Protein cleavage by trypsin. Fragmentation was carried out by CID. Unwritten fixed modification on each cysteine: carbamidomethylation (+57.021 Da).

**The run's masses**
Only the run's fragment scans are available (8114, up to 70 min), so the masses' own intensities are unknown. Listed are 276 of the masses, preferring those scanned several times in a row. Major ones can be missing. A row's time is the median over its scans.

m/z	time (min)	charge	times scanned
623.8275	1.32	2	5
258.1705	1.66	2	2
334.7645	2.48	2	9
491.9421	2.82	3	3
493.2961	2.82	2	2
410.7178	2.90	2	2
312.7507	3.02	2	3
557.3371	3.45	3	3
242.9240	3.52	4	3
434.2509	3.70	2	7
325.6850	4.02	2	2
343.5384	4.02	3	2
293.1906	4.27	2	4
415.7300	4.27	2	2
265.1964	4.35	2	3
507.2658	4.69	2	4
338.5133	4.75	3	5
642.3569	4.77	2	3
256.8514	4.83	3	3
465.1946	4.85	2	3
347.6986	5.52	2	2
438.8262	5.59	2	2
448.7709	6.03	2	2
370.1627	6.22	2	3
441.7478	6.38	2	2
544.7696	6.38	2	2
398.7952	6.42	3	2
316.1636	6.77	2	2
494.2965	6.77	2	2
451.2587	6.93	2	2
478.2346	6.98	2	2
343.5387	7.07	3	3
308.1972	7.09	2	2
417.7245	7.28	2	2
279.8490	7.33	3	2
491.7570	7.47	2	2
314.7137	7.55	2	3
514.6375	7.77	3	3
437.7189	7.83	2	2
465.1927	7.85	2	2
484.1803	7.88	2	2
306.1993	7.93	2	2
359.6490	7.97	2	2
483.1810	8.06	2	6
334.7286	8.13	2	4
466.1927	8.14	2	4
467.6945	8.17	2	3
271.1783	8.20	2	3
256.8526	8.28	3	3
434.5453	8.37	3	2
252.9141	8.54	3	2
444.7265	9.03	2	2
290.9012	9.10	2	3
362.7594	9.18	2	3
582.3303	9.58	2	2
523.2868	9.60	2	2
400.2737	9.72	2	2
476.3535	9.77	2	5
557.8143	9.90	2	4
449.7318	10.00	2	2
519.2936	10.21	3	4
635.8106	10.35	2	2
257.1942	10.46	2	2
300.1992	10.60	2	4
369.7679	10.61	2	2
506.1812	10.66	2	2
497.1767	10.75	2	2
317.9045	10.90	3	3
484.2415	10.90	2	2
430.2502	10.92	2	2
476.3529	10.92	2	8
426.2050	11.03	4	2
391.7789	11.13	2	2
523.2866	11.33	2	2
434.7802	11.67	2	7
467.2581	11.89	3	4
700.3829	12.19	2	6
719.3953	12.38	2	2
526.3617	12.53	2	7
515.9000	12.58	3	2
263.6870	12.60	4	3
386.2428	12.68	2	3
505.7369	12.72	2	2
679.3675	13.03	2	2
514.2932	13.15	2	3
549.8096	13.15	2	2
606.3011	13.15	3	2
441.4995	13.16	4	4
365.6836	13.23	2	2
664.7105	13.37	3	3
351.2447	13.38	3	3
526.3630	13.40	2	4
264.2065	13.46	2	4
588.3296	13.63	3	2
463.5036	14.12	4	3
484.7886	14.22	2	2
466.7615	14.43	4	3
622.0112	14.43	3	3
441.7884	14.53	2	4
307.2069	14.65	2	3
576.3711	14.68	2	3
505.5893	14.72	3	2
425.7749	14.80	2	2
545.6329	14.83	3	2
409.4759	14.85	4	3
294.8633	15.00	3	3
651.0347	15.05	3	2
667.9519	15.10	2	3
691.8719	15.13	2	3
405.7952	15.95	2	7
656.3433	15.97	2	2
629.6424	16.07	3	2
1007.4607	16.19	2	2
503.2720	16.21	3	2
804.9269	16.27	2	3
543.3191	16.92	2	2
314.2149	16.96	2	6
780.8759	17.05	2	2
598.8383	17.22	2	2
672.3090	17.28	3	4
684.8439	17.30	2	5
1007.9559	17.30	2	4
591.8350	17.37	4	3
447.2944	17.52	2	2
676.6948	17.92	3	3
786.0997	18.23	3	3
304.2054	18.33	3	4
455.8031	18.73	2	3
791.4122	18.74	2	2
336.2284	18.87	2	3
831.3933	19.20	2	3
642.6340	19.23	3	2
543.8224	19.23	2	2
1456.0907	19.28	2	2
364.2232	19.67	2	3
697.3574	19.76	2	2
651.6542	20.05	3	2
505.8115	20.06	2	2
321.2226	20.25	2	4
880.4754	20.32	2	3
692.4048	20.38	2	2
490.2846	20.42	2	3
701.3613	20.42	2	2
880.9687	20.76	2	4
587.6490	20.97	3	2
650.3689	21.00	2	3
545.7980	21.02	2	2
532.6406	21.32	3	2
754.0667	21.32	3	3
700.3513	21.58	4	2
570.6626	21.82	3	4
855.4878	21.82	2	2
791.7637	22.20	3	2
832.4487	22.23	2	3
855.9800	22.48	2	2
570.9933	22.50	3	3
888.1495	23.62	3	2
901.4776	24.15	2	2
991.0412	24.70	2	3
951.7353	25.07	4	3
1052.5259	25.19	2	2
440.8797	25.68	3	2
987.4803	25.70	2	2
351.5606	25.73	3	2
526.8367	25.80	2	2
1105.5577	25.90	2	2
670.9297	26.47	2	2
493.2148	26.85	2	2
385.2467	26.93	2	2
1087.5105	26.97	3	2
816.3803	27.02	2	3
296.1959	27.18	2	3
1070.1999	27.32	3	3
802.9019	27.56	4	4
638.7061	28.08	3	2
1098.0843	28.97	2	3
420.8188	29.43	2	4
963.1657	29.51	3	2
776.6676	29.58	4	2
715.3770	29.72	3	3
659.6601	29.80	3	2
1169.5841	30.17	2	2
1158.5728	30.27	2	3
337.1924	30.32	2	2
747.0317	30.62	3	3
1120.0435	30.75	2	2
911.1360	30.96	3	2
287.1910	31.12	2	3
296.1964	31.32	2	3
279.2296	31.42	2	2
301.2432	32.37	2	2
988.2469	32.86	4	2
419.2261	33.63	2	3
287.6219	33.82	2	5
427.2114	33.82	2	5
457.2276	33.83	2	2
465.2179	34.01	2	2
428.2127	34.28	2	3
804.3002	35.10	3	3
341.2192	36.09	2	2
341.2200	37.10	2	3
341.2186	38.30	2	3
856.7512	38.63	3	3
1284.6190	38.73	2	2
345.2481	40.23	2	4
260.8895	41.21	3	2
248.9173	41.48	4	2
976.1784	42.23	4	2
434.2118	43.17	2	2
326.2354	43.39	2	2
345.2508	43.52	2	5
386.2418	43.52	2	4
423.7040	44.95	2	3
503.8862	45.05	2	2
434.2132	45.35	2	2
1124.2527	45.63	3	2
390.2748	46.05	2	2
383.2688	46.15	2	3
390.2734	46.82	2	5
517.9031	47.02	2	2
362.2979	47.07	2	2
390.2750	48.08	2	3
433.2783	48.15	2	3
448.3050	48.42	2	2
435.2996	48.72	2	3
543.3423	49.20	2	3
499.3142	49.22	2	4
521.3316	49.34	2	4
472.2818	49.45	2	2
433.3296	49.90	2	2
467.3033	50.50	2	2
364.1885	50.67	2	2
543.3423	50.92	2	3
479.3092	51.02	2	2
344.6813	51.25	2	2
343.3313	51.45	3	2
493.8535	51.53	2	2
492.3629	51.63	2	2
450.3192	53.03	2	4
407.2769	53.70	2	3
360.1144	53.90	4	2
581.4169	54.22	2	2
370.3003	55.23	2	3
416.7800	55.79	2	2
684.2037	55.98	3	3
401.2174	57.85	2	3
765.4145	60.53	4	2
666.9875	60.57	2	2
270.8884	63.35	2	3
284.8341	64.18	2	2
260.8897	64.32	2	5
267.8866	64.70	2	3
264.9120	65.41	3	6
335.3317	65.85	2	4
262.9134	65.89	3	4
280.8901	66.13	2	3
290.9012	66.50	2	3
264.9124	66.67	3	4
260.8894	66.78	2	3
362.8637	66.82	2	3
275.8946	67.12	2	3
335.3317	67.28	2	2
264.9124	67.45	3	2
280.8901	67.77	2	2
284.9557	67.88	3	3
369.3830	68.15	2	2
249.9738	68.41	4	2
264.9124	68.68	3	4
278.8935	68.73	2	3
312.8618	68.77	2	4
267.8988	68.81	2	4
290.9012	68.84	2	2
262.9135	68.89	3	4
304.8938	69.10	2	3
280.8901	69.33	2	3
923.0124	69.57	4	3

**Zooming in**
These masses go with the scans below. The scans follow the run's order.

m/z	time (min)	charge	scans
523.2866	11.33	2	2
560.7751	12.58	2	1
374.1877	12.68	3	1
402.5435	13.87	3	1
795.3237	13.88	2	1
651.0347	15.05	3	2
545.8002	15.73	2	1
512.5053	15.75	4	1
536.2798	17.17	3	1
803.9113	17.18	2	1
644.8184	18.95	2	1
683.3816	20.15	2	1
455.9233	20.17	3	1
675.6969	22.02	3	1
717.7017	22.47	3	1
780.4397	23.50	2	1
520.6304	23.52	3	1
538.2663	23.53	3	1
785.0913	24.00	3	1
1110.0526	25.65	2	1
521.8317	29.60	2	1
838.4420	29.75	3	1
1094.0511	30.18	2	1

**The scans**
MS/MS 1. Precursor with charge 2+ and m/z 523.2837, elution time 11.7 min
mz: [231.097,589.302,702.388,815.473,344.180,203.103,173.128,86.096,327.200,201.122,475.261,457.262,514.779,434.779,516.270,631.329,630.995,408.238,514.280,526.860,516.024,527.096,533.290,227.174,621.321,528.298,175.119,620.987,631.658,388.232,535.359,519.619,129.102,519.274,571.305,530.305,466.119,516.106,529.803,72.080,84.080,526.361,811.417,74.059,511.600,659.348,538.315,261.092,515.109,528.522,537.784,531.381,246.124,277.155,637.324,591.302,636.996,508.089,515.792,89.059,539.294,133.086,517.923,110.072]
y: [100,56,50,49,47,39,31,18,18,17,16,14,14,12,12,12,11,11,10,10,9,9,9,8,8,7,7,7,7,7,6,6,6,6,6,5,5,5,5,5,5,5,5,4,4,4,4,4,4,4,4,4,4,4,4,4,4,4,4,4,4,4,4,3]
ID: TELLNSNVR
Reliability: 0.99
Runners-up: none found
Fragment matches:
72.080	V immonium
74.059	a1
86.096	L/I immonium
175.119	y1
203.103	a2
227.174	int. LL
231.097	b2
344.180	b3
388.232	y3
408.238	y7^2
457.262	b4
475.261	y4
514.280	precursor-H2O^2
571.305	b5
589.302	y5
702.388	y6
815.473	y7

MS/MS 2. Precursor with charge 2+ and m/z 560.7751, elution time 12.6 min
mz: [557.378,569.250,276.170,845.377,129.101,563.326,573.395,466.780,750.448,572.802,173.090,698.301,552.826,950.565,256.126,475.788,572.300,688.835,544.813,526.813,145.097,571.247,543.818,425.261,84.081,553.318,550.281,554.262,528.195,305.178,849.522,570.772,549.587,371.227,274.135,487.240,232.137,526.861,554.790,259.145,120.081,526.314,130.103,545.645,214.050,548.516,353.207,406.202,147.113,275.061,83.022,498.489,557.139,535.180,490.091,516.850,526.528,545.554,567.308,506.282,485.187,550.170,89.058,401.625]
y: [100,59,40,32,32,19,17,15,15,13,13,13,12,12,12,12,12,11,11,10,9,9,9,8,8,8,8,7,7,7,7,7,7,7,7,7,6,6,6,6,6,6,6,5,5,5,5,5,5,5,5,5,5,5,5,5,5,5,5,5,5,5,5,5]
ID: FKFEYSSGR
Reliability: 0.99
Runners-up: none found
Fragment matches:
84.081	K-NH3 immonium
120.081	F immonium
232.137	y2
259.145	b2-NH3
276.170	b2
406.202	y4
487.240	y8^2
698.301	y6
845.377	y7

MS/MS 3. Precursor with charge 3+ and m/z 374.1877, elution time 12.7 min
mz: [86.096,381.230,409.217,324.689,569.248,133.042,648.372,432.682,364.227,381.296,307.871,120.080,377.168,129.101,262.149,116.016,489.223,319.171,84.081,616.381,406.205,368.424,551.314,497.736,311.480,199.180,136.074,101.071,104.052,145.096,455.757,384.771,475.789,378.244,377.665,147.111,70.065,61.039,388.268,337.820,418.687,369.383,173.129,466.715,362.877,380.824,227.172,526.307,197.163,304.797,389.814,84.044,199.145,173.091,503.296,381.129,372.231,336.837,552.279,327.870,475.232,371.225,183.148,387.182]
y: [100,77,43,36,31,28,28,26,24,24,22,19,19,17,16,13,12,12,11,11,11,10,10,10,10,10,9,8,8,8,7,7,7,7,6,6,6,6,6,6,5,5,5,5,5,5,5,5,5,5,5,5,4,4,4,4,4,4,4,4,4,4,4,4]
ID: FKFEYSSGR
Reliability: 0.40
Runners-up: none found
Fragment matches:
84.044	E-H2O immonium
84.081	K-NH3 immonium
120.080	F immonium
136.074	Y immonium
319.171	y3
406.205	y4
552.279	b4

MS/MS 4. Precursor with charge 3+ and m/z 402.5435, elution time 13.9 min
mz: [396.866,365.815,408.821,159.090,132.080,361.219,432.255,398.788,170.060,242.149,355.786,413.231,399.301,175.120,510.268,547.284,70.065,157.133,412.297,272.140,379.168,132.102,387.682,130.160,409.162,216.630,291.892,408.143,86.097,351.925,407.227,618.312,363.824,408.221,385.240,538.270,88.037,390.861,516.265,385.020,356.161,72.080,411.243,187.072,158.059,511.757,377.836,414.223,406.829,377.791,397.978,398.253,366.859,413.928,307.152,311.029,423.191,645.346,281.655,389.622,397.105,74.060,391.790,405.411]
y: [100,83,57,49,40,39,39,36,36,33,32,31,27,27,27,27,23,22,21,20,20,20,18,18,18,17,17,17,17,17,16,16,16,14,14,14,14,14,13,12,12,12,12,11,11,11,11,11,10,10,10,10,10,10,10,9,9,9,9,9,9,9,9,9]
ID: WKLCADASVR
Reliability: 0.98
Runners-up: none found
Fragment matches:
72.080	V immonium
86.097	L/I immonium
159.090	W immonium
175.120	y1
216.630	y4^2
361.219	y3
379.168	b6-NH3^2
387.682	b6^2
396.866	precursor-NH3^3
411.243	b3-NH3
432.255	y4
510.268	y9^2
547.284	y5
618.312	y6

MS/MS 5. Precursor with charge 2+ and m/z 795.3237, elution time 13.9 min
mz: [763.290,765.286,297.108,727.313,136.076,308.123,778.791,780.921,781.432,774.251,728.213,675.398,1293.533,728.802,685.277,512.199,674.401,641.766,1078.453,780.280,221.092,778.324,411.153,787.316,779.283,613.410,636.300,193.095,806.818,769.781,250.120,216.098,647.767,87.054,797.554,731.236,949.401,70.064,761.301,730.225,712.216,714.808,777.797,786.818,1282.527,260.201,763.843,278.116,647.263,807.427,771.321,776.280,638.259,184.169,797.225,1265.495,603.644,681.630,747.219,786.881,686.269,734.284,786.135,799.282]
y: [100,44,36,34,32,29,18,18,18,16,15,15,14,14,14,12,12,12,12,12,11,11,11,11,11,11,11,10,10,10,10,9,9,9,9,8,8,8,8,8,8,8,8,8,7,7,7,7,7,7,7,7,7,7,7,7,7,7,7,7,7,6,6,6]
ID: GYSPDKDWETNYD
Reliability: 0.99
Runners-up: none found
Fragment matches:
70.064	P immonium
87.054	N immonium
136.076	Y immonium
193.095	a2
221.092	b2
297.108	y2
308.123	b3
411.153	y3
512.199	y4
638.259	b11-H2O^2
641.766	y10^2
647.263	b11^2
647.767	b11^2 isotope
685.277	y11^2
728.802	b12^2
786.818	precursor-NH3^2
787.316	precursor-NH3^2 isotope
949.401	b8
1078.453	b9
1265.495	y10-NH3
1282.527	y10
1293.533	b11

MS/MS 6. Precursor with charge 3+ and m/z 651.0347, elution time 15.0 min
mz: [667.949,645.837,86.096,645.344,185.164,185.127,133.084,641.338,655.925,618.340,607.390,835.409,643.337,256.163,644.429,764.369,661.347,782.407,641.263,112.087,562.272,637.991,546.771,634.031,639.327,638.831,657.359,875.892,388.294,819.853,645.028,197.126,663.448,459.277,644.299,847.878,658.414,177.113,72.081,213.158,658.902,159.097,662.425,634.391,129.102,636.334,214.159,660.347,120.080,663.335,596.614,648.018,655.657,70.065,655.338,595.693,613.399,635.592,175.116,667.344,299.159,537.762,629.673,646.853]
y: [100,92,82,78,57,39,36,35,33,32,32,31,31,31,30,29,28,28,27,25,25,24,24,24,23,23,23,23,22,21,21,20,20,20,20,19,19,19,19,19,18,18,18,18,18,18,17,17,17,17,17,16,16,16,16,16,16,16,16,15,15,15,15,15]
ID: not identified

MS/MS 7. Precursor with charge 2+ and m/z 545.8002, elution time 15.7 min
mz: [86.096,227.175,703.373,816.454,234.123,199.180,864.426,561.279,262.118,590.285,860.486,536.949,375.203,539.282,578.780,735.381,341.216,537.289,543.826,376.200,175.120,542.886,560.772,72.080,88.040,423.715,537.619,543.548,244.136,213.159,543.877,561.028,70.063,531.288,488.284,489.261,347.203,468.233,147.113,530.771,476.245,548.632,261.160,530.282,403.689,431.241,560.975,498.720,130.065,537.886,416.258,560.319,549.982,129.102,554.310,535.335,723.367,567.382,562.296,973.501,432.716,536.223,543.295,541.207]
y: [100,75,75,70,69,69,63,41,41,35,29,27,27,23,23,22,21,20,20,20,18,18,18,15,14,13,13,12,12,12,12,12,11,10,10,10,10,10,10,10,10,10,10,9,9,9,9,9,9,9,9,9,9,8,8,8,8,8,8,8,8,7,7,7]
ID: LLESTMQIR
Reliability: 0.98
Runners-up: none found
Fragment matches:
86.096	L/I immonium
175.120	y1
199.180	a2
227.175	b2
416.258	y3
423.715	y7-H2O^2
432.716	y7^2
489.261	y8^2
530.282	y4-NH3
537.289	precursor-NH3^2
735.381	y6
864.426	y7

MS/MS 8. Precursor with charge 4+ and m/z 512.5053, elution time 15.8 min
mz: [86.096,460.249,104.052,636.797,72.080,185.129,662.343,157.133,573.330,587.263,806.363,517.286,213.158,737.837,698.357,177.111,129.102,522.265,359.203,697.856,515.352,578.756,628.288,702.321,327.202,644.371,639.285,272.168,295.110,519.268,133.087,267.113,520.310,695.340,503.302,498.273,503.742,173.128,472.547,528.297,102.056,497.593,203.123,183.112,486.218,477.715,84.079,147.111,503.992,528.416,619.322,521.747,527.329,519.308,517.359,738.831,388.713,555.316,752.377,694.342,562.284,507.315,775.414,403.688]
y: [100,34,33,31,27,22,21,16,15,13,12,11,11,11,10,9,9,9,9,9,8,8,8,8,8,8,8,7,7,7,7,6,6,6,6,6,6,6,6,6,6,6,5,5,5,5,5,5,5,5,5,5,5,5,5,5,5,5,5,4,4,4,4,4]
ID: QQHGPSHQAAMVMALTSPR
Reliability: 0.99
Runners-up: none found
Fragment matches:
72.080	V immonium
86.096	L/I immonium
104.052	M immonium
157.133	int. AL-CO
185.129	int. AL
272.168	y2
359.203	y3
460.249	y4
477.715	b9-NH3^2
486.218	b9^2
521.747	b10^2
555.316	y5-H2O
573.330	y5
578.756	b11-NH3^2
587.263	b11^2
628.288	b12-NH3^2
636.797	b12^2
644.371	y6
697.856	y13-H2O^2
698.357	y13-NH3^2
702.321	b13^2
737.837	b14^2
775.414	y7

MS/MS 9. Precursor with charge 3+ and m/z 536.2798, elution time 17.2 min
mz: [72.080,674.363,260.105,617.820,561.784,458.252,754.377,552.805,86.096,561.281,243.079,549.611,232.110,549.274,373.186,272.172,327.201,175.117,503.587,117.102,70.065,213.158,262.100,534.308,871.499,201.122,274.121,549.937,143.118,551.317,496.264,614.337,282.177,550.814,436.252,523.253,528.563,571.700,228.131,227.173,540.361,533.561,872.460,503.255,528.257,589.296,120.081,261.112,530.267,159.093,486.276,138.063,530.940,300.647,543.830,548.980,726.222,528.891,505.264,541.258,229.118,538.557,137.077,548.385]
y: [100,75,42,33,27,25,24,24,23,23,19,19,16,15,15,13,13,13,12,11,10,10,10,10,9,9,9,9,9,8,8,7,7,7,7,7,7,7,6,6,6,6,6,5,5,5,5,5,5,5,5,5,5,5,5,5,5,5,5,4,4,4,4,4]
ID: VCLLSYASLCHKR
Reliability: 0.90
Runners-up: none found
Fragment matches:
72.080	V immonium
86.096	L/I immonium
175.117	y1
201.122	int. LS
227.173	int. LL
232.110	a2
260.105	b2
274.121	int. CL
373.186	b3
486.276	b4
503.255	y12^3
530.267	precursor-H2O^3
561.281	y9^2
561.784	y9^2 isotope
617.820	y10^2
674.363	y11^2
754.377	y12^2

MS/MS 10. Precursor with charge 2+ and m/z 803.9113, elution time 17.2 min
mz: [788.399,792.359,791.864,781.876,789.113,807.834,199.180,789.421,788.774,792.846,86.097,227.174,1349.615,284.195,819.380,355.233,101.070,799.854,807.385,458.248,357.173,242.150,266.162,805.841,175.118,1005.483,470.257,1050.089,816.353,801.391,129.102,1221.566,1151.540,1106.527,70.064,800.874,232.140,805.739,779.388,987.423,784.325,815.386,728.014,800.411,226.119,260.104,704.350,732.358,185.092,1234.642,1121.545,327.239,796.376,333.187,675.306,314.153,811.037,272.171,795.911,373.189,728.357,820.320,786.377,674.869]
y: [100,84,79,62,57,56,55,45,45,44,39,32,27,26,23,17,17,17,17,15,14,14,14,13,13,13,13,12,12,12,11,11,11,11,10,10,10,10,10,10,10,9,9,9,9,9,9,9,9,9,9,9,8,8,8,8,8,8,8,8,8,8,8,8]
Same neutral mass as scan 9, in a different charge state and at about the same time. Shared peaks include that scan's b2, b3 and y1.
ID: VCLLSYASLCHKR
Reliability: 0.90
Runners-up: none found
Fragment matches:
86.097	L/I immonium
175.118	y1
260.104	b2
373.189	b3
800.411	y6
1121.545	y9
1234.642	y10

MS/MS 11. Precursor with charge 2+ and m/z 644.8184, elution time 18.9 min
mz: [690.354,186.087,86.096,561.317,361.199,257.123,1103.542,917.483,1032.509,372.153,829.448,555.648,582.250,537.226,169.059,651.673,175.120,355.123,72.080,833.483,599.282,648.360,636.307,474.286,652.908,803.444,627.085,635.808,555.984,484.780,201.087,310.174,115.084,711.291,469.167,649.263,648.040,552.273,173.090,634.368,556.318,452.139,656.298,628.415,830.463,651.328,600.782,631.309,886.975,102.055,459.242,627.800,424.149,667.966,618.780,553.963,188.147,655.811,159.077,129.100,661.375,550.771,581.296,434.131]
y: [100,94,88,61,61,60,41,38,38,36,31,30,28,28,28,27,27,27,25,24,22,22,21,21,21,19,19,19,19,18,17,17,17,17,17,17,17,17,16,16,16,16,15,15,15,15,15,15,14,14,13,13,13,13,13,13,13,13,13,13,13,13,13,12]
ID: ANADNLESIWR
Reliability: 0.99
Runners-up: none found
Fragment matches:
86.096	L/I immonium
102.055	E immonium
169.059	b2-NH3
175.120	y1
186.087	b2
257.123	b3
355.123	b4-NH3
361.199	y2
372.153	b4
459.242	y7^2
469.167	b5-NH3
474.286	y3
552.273	y9^2
561.317	y4
582.250	b6-NH3
599.282	b6
600.782	y10-NH3^2
635.808	precursor-H2O^2
636.307	precursor-NH3^2
690.354	y5
711.291	b7-NH3
803.444	y6
917.483	y7
1032.509	y8
1103.542	y9

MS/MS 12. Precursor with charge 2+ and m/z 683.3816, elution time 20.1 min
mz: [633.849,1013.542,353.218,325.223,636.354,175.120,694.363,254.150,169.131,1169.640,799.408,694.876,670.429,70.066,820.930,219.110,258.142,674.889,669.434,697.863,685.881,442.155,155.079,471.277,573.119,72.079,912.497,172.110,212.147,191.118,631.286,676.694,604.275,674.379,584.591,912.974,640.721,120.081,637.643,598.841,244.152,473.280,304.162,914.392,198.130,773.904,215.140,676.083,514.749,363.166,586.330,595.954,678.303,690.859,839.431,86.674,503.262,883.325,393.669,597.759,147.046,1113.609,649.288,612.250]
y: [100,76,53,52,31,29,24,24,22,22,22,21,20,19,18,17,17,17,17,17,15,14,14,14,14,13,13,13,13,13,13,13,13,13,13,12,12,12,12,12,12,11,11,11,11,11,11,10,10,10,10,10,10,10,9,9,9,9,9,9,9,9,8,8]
ID: VPGVTLYYQGLR
Reliability: 0.99
Runners-up: none found
Fragment matches:
70.066	P immonium
72.079	V immonium
169.131	a2
175.120	y1
215.140	int. TL
254.150	b3
325.223	a4
353.218	b4
473.280	y4
633.849	y11^2
636.354	y5
674.379	precursor-H2O^2
799.408	y6
912.497	y7
1013.542	y8
1169.640	y10

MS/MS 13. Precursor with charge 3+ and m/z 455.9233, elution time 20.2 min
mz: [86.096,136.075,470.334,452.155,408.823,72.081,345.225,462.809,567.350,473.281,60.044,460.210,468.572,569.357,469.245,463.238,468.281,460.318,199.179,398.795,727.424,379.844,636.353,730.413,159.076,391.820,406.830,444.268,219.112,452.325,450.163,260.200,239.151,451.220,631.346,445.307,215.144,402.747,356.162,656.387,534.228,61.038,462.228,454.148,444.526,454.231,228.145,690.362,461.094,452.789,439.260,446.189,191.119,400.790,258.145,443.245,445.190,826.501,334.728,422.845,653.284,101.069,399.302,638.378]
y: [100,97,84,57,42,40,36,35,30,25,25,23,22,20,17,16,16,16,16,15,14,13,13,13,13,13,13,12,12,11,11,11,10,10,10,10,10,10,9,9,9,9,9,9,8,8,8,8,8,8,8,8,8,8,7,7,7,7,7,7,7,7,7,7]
ID: VPGVTLYYQGLR
Reliability: 0.90
Runners-up: none found
Fragment matches:
72.081	V immonium
86.096	L/I immonium
101.069	Q immonium
136.075	Y immonium
258.145	int. GVT
345.225	y3
468.281	int. PGVTL
473.281	y4
567.350	b6
631.346	int. PGVTLY
636.353	y5
730.413	b7

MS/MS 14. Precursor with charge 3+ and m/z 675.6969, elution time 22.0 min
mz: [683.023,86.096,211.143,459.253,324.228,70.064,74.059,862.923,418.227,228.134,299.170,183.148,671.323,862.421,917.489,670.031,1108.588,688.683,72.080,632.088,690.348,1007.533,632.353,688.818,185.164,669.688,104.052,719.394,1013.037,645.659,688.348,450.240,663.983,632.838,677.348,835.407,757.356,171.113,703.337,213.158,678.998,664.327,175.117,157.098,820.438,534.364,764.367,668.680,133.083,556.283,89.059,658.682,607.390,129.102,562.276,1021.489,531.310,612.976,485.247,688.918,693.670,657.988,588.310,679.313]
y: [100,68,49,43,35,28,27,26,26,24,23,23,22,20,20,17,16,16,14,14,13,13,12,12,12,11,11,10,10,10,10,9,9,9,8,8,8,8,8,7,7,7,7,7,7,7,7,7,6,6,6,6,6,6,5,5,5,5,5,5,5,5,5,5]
ID: LPLPLPSSSDTPTSTLPSSK
Reliability: 0.99
Runners-up: none found
Fragment matches:
70.064	P immonium
74.059	y1^2
86.096	L/I immonium
129.102	y1-H2O
183.148	a2
211.143	b2
324.228	b3
418.227	y4
450.240	y9-H2O^2
459.253	y9^2
531.310	y5
534.364	b5
632.353	y6
669.688	precursor-H2O^3
670.031	precursor-NH3^3
688.818	y14-H2O^2
719.394	y7
820.438	y8
917.489	y9
1007.533	b10
1013.037	precursor^2
1108.588	b11

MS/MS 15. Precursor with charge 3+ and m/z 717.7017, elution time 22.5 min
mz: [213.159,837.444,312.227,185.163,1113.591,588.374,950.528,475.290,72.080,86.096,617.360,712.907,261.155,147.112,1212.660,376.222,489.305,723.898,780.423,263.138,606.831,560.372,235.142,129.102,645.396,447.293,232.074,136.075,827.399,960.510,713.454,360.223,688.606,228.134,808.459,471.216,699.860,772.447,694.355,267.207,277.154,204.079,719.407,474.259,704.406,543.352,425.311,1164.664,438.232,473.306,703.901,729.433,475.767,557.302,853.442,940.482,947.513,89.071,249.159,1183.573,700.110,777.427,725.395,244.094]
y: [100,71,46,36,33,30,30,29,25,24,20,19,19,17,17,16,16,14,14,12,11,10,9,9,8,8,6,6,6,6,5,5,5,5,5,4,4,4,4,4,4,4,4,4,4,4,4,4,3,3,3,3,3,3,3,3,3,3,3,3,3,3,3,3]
ID: ACDNFSPIRDYVSPVAIVK
Reliability: 0.60
Runners-up: none found
Fragment matches:
72.080	V immonium
86.096	L/I immonium
129.102	y1-H2O
136.075	Y immonium
147.112	y1
204.079	a2
232.074	b2
713.454	y7
772.447	y14^2
960.510	y17^2

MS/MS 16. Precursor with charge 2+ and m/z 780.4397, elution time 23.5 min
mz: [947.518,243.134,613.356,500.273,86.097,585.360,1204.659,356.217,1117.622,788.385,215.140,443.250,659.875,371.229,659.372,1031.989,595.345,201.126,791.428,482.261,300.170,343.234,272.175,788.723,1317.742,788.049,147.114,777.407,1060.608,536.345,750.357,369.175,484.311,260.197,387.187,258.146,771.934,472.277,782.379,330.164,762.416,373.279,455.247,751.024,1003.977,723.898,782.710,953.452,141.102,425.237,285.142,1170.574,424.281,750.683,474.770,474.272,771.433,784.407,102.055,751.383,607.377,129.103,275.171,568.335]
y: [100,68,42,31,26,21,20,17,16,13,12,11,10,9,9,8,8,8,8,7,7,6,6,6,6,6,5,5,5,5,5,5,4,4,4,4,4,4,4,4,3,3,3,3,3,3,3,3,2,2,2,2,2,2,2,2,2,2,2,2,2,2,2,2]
ID: LEISGLPENAYLLK
Reliability: 0.99
Runners-up: none found
Fragment matches:
86.097	L/I immonium
102.055	E immonium
129.103	y1-H2O
147.114	y1
215.140	a2
243.134	b2
258.146	int. ISG
260.197	y2
330.164	int. EIS
356.217	b3
371.229	int. ISGL
373.279	y3
387.187	int. EISG
425.237	b4-H2O
443.250	b4
472.277	a5
474.272	y8^2
474.770	y8^2 isotope
482.261	b5-H2O
500.273	b5
536.345	y4
585.360	a6
595.345	b6-H2O
607.377	y5
613.356	b6
659.372	y12^2
659.875	y12^2 isotope
723.898	y13^2
771.433	precursor-H2O^2
771.934	precursor-NH3^2
947.518	y8
1060.608	y9
1117.622	y10
1170.574	b11-NH3
1204.659	y11
1317.742	y12

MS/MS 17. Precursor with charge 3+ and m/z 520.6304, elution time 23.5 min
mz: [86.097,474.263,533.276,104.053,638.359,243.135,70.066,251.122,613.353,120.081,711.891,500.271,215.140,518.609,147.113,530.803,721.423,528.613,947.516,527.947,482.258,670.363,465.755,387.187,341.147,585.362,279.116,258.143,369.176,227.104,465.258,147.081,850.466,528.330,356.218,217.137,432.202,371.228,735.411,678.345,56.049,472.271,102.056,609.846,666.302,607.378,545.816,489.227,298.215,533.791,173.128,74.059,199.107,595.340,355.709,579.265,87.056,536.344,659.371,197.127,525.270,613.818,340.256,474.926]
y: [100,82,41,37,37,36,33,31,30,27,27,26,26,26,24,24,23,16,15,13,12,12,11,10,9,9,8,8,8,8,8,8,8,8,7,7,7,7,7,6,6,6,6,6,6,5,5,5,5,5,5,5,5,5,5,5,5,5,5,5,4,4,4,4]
The same neutral mass as scan 16, in a different charge state and at about the same time. Recurring here: that scan's b5, b6, y1, y4, y5, y8, y8^2 and y12^2.
ID: LEISGLPENAYLLK
Reliability: 0.99
Runners-up: none found
Fragment matches:
70.066	P immonium
74.059	y1^2
86.097	L/I immonium
87.056	N immonium
102.056	E immonium
147.113	y1
199.107	int. PE-CO
215.140	a2
227.104	int. PE
243.135	b2
258.143	int. ISG
341.147	int. PEN
356.218	b3
371.228	int. ISGL
387.187	int. EISG
465.258	y8-H2O^2
465.755	y8-NH3^2
474.263	y8^2
482.258	b5-H2O
500.271	b5
530.803	y9^2
536.344	y4
585.362	a6
595.340	b6-H2O
607.378	y5
613.353	b6
659.371	y12^2
721.423	y6
850.466	y7
947.516	y8

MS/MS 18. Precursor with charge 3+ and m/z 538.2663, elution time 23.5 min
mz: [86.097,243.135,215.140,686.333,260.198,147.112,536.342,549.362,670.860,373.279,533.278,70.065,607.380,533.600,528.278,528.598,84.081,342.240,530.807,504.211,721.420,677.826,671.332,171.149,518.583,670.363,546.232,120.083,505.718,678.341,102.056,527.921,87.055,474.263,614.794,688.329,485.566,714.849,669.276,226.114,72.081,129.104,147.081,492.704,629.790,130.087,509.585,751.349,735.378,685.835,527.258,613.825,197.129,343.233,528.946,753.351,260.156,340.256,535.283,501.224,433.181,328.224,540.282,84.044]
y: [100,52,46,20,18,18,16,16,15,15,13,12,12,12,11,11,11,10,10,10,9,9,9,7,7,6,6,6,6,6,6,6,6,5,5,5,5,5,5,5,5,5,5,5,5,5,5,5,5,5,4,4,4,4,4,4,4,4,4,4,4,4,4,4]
ID: unassigned

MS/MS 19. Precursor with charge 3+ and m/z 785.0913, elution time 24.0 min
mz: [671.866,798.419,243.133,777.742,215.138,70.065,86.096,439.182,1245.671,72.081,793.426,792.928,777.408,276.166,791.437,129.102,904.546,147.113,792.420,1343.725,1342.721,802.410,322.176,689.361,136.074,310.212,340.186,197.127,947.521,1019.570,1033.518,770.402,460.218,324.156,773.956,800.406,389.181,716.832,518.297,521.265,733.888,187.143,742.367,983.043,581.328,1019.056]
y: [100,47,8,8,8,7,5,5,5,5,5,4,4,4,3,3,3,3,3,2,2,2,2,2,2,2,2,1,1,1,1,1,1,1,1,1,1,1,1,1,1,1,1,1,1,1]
ID: PGYAAGASELPLKVHETAVMALK
Reliability: 0.60
Runners-up: none found
Fragment matches:
70.065	P immonium
72.081	V immonium
86.096	L/I immonium
129.102	y1-H2O
136.074	Y immonium
147.113	y1
389.181	b4
460.218	b5
802.410	b16-NH3^2
947.521	y18^2
983.043	y19^2

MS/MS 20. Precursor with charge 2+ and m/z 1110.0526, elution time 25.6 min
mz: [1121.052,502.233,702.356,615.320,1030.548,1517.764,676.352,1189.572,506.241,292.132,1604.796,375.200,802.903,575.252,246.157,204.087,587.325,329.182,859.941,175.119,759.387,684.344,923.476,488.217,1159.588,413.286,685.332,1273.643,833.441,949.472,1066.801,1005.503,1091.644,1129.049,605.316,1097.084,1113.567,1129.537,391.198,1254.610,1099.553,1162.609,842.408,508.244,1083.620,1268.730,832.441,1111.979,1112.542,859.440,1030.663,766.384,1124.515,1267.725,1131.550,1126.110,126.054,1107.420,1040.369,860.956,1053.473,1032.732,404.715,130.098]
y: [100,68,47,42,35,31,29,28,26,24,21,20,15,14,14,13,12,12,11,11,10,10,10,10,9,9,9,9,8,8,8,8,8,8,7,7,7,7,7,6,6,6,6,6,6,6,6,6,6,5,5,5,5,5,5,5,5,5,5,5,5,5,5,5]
ID: (pyro)-QVYQISPFNEPTGVAVMEAR
Reliability: 0.99
Runners-up: none found
Fragment matches:
175.119	y1
246.157	y2
292.132	int. YQ
375.200	y3
488.217	int. PFNE
502.233	b4
506.241	y4
587.325	a5
605.316	y5
615.320	b5
676.352	y6
684.344	b6-H2O
685.332	b6-NH3
702.356	b6
759.387	y14^2
802.903	y15^2
832.441	y8
859.440	y16^2
923.476	y17^2
1030.548	y10
1159.588	y11
1189.572	b10
1273.643	y12
1517.764	y14
1604.796	y15

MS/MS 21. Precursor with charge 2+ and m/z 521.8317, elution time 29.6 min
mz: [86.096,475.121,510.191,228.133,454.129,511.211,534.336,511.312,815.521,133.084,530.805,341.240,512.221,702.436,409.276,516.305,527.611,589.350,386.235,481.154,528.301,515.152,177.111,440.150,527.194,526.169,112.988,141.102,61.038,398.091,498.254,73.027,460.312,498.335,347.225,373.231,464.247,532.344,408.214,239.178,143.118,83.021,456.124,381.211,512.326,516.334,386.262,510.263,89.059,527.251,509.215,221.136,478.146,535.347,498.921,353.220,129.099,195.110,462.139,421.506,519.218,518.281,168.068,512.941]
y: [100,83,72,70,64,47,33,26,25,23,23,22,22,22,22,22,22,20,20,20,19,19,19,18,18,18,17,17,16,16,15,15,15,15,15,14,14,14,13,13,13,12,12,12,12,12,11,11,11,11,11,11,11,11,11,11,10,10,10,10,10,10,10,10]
ID: LNILELSLK
Reliability: 0.99
Runners-up: none found
Fragment matches:
86.096	L/I immonium
228.133	b2
347.225	y3
460.312	y4
589.350	y5
702.436	y6
815.521	y7

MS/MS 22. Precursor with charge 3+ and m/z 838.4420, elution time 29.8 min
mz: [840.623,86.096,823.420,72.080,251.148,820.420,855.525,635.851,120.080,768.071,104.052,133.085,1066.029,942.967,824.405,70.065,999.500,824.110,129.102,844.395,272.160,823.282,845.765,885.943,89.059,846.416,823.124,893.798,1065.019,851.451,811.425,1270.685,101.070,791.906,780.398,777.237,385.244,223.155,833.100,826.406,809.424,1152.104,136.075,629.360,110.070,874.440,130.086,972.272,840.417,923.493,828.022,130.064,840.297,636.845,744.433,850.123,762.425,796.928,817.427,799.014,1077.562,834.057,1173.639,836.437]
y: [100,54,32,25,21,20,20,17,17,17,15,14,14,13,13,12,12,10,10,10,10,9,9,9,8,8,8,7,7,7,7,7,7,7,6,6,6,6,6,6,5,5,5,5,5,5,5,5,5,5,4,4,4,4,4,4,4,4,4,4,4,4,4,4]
ID: TGILMLNMGGPETLGEVHDFLLR
Reliability: 0.90
Runners-up: none found
Fragment matches:
70.065	P immonium
72.080	V immonium
86.096	L/I immonium
104.052	M immonium
110.070	H immonium
120.080	F immonium
272.160	b3
385.244	b4
629.360	b6
791.906	y14^2
811.425	y15-H2O^2
820.420	y15^2
874.440	b8
885.943	y16^2
942.967	y17^2
999.500	y18^2
1065.019	y19^2

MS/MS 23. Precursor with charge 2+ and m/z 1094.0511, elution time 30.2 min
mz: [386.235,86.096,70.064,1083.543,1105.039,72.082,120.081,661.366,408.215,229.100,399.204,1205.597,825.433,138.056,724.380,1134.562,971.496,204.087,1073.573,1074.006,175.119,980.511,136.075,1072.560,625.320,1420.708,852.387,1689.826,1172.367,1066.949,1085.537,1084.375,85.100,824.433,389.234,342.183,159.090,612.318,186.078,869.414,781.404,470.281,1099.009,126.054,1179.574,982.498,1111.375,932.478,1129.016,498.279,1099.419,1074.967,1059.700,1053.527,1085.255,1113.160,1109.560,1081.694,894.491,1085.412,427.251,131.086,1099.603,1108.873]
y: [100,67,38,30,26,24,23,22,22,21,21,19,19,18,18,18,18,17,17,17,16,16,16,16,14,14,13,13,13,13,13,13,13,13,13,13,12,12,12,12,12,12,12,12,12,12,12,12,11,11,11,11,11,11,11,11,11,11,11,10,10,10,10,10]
ID: PMIGVNQELAYFYPELFR
Reliability: 0.99
Runners-up: none found
Fragment matches:
70.064	P immonium
72.082	V immonium
86.096	L/I immonium
120.081	F immonium
136.075	Y immonium
175.119	y1
229.100	b2
342.183	b3
399.204	b4
470.281	a5
498.279	b5
612.318	b6
661.366	y5
824.433	y6
852.387	b8-NH3
869.414	b8
971.496	y7
982.498	b9
1053.527	b10
1085.537	precursor-NH3^2
1134.562	y8
1205.597	y9
1689.826	y13

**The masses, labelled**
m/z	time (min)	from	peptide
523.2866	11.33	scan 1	TELLNSNVR
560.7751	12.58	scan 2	FKFEYSSGR
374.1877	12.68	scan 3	FKFEYSSGR (only a guess)
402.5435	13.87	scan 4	WKLCADASVR
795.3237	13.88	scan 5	GYSPDKDWETNYD
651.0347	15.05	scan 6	unassigned
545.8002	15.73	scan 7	LLESTMQIR
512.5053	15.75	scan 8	QQHGPSHQAAMVMALTSPR
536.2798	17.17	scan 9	VCLLSYASLCHKR
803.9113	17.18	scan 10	VCLLSYASLCHKR
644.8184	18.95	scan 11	ANADNLESIWR
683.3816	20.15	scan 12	VPGVTLYYQGLR
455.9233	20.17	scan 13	VPGVTLYYQGLR
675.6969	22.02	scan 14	LPLPLPSSSDTPTSTLPSSK
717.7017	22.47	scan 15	ACDNFSPIRDYVSPVAIVK (uncertain)
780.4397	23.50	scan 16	LEISGLPENAYLLK
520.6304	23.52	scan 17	LEISGLPENAYLLK
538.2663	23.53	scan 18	unassigned
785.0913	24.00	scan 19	PGYAAGASELPLKVHETAVMALK (uncertain)
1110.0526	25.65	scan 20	(pyro)-QVYQISPFNEPTGVAVMEAR
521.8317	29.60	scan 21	LNILELSLK
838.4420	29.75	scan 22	TGILMLNMGGPETLGEVHDFLLR
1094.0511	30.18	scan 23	PMIGVNQELAYFYPELFR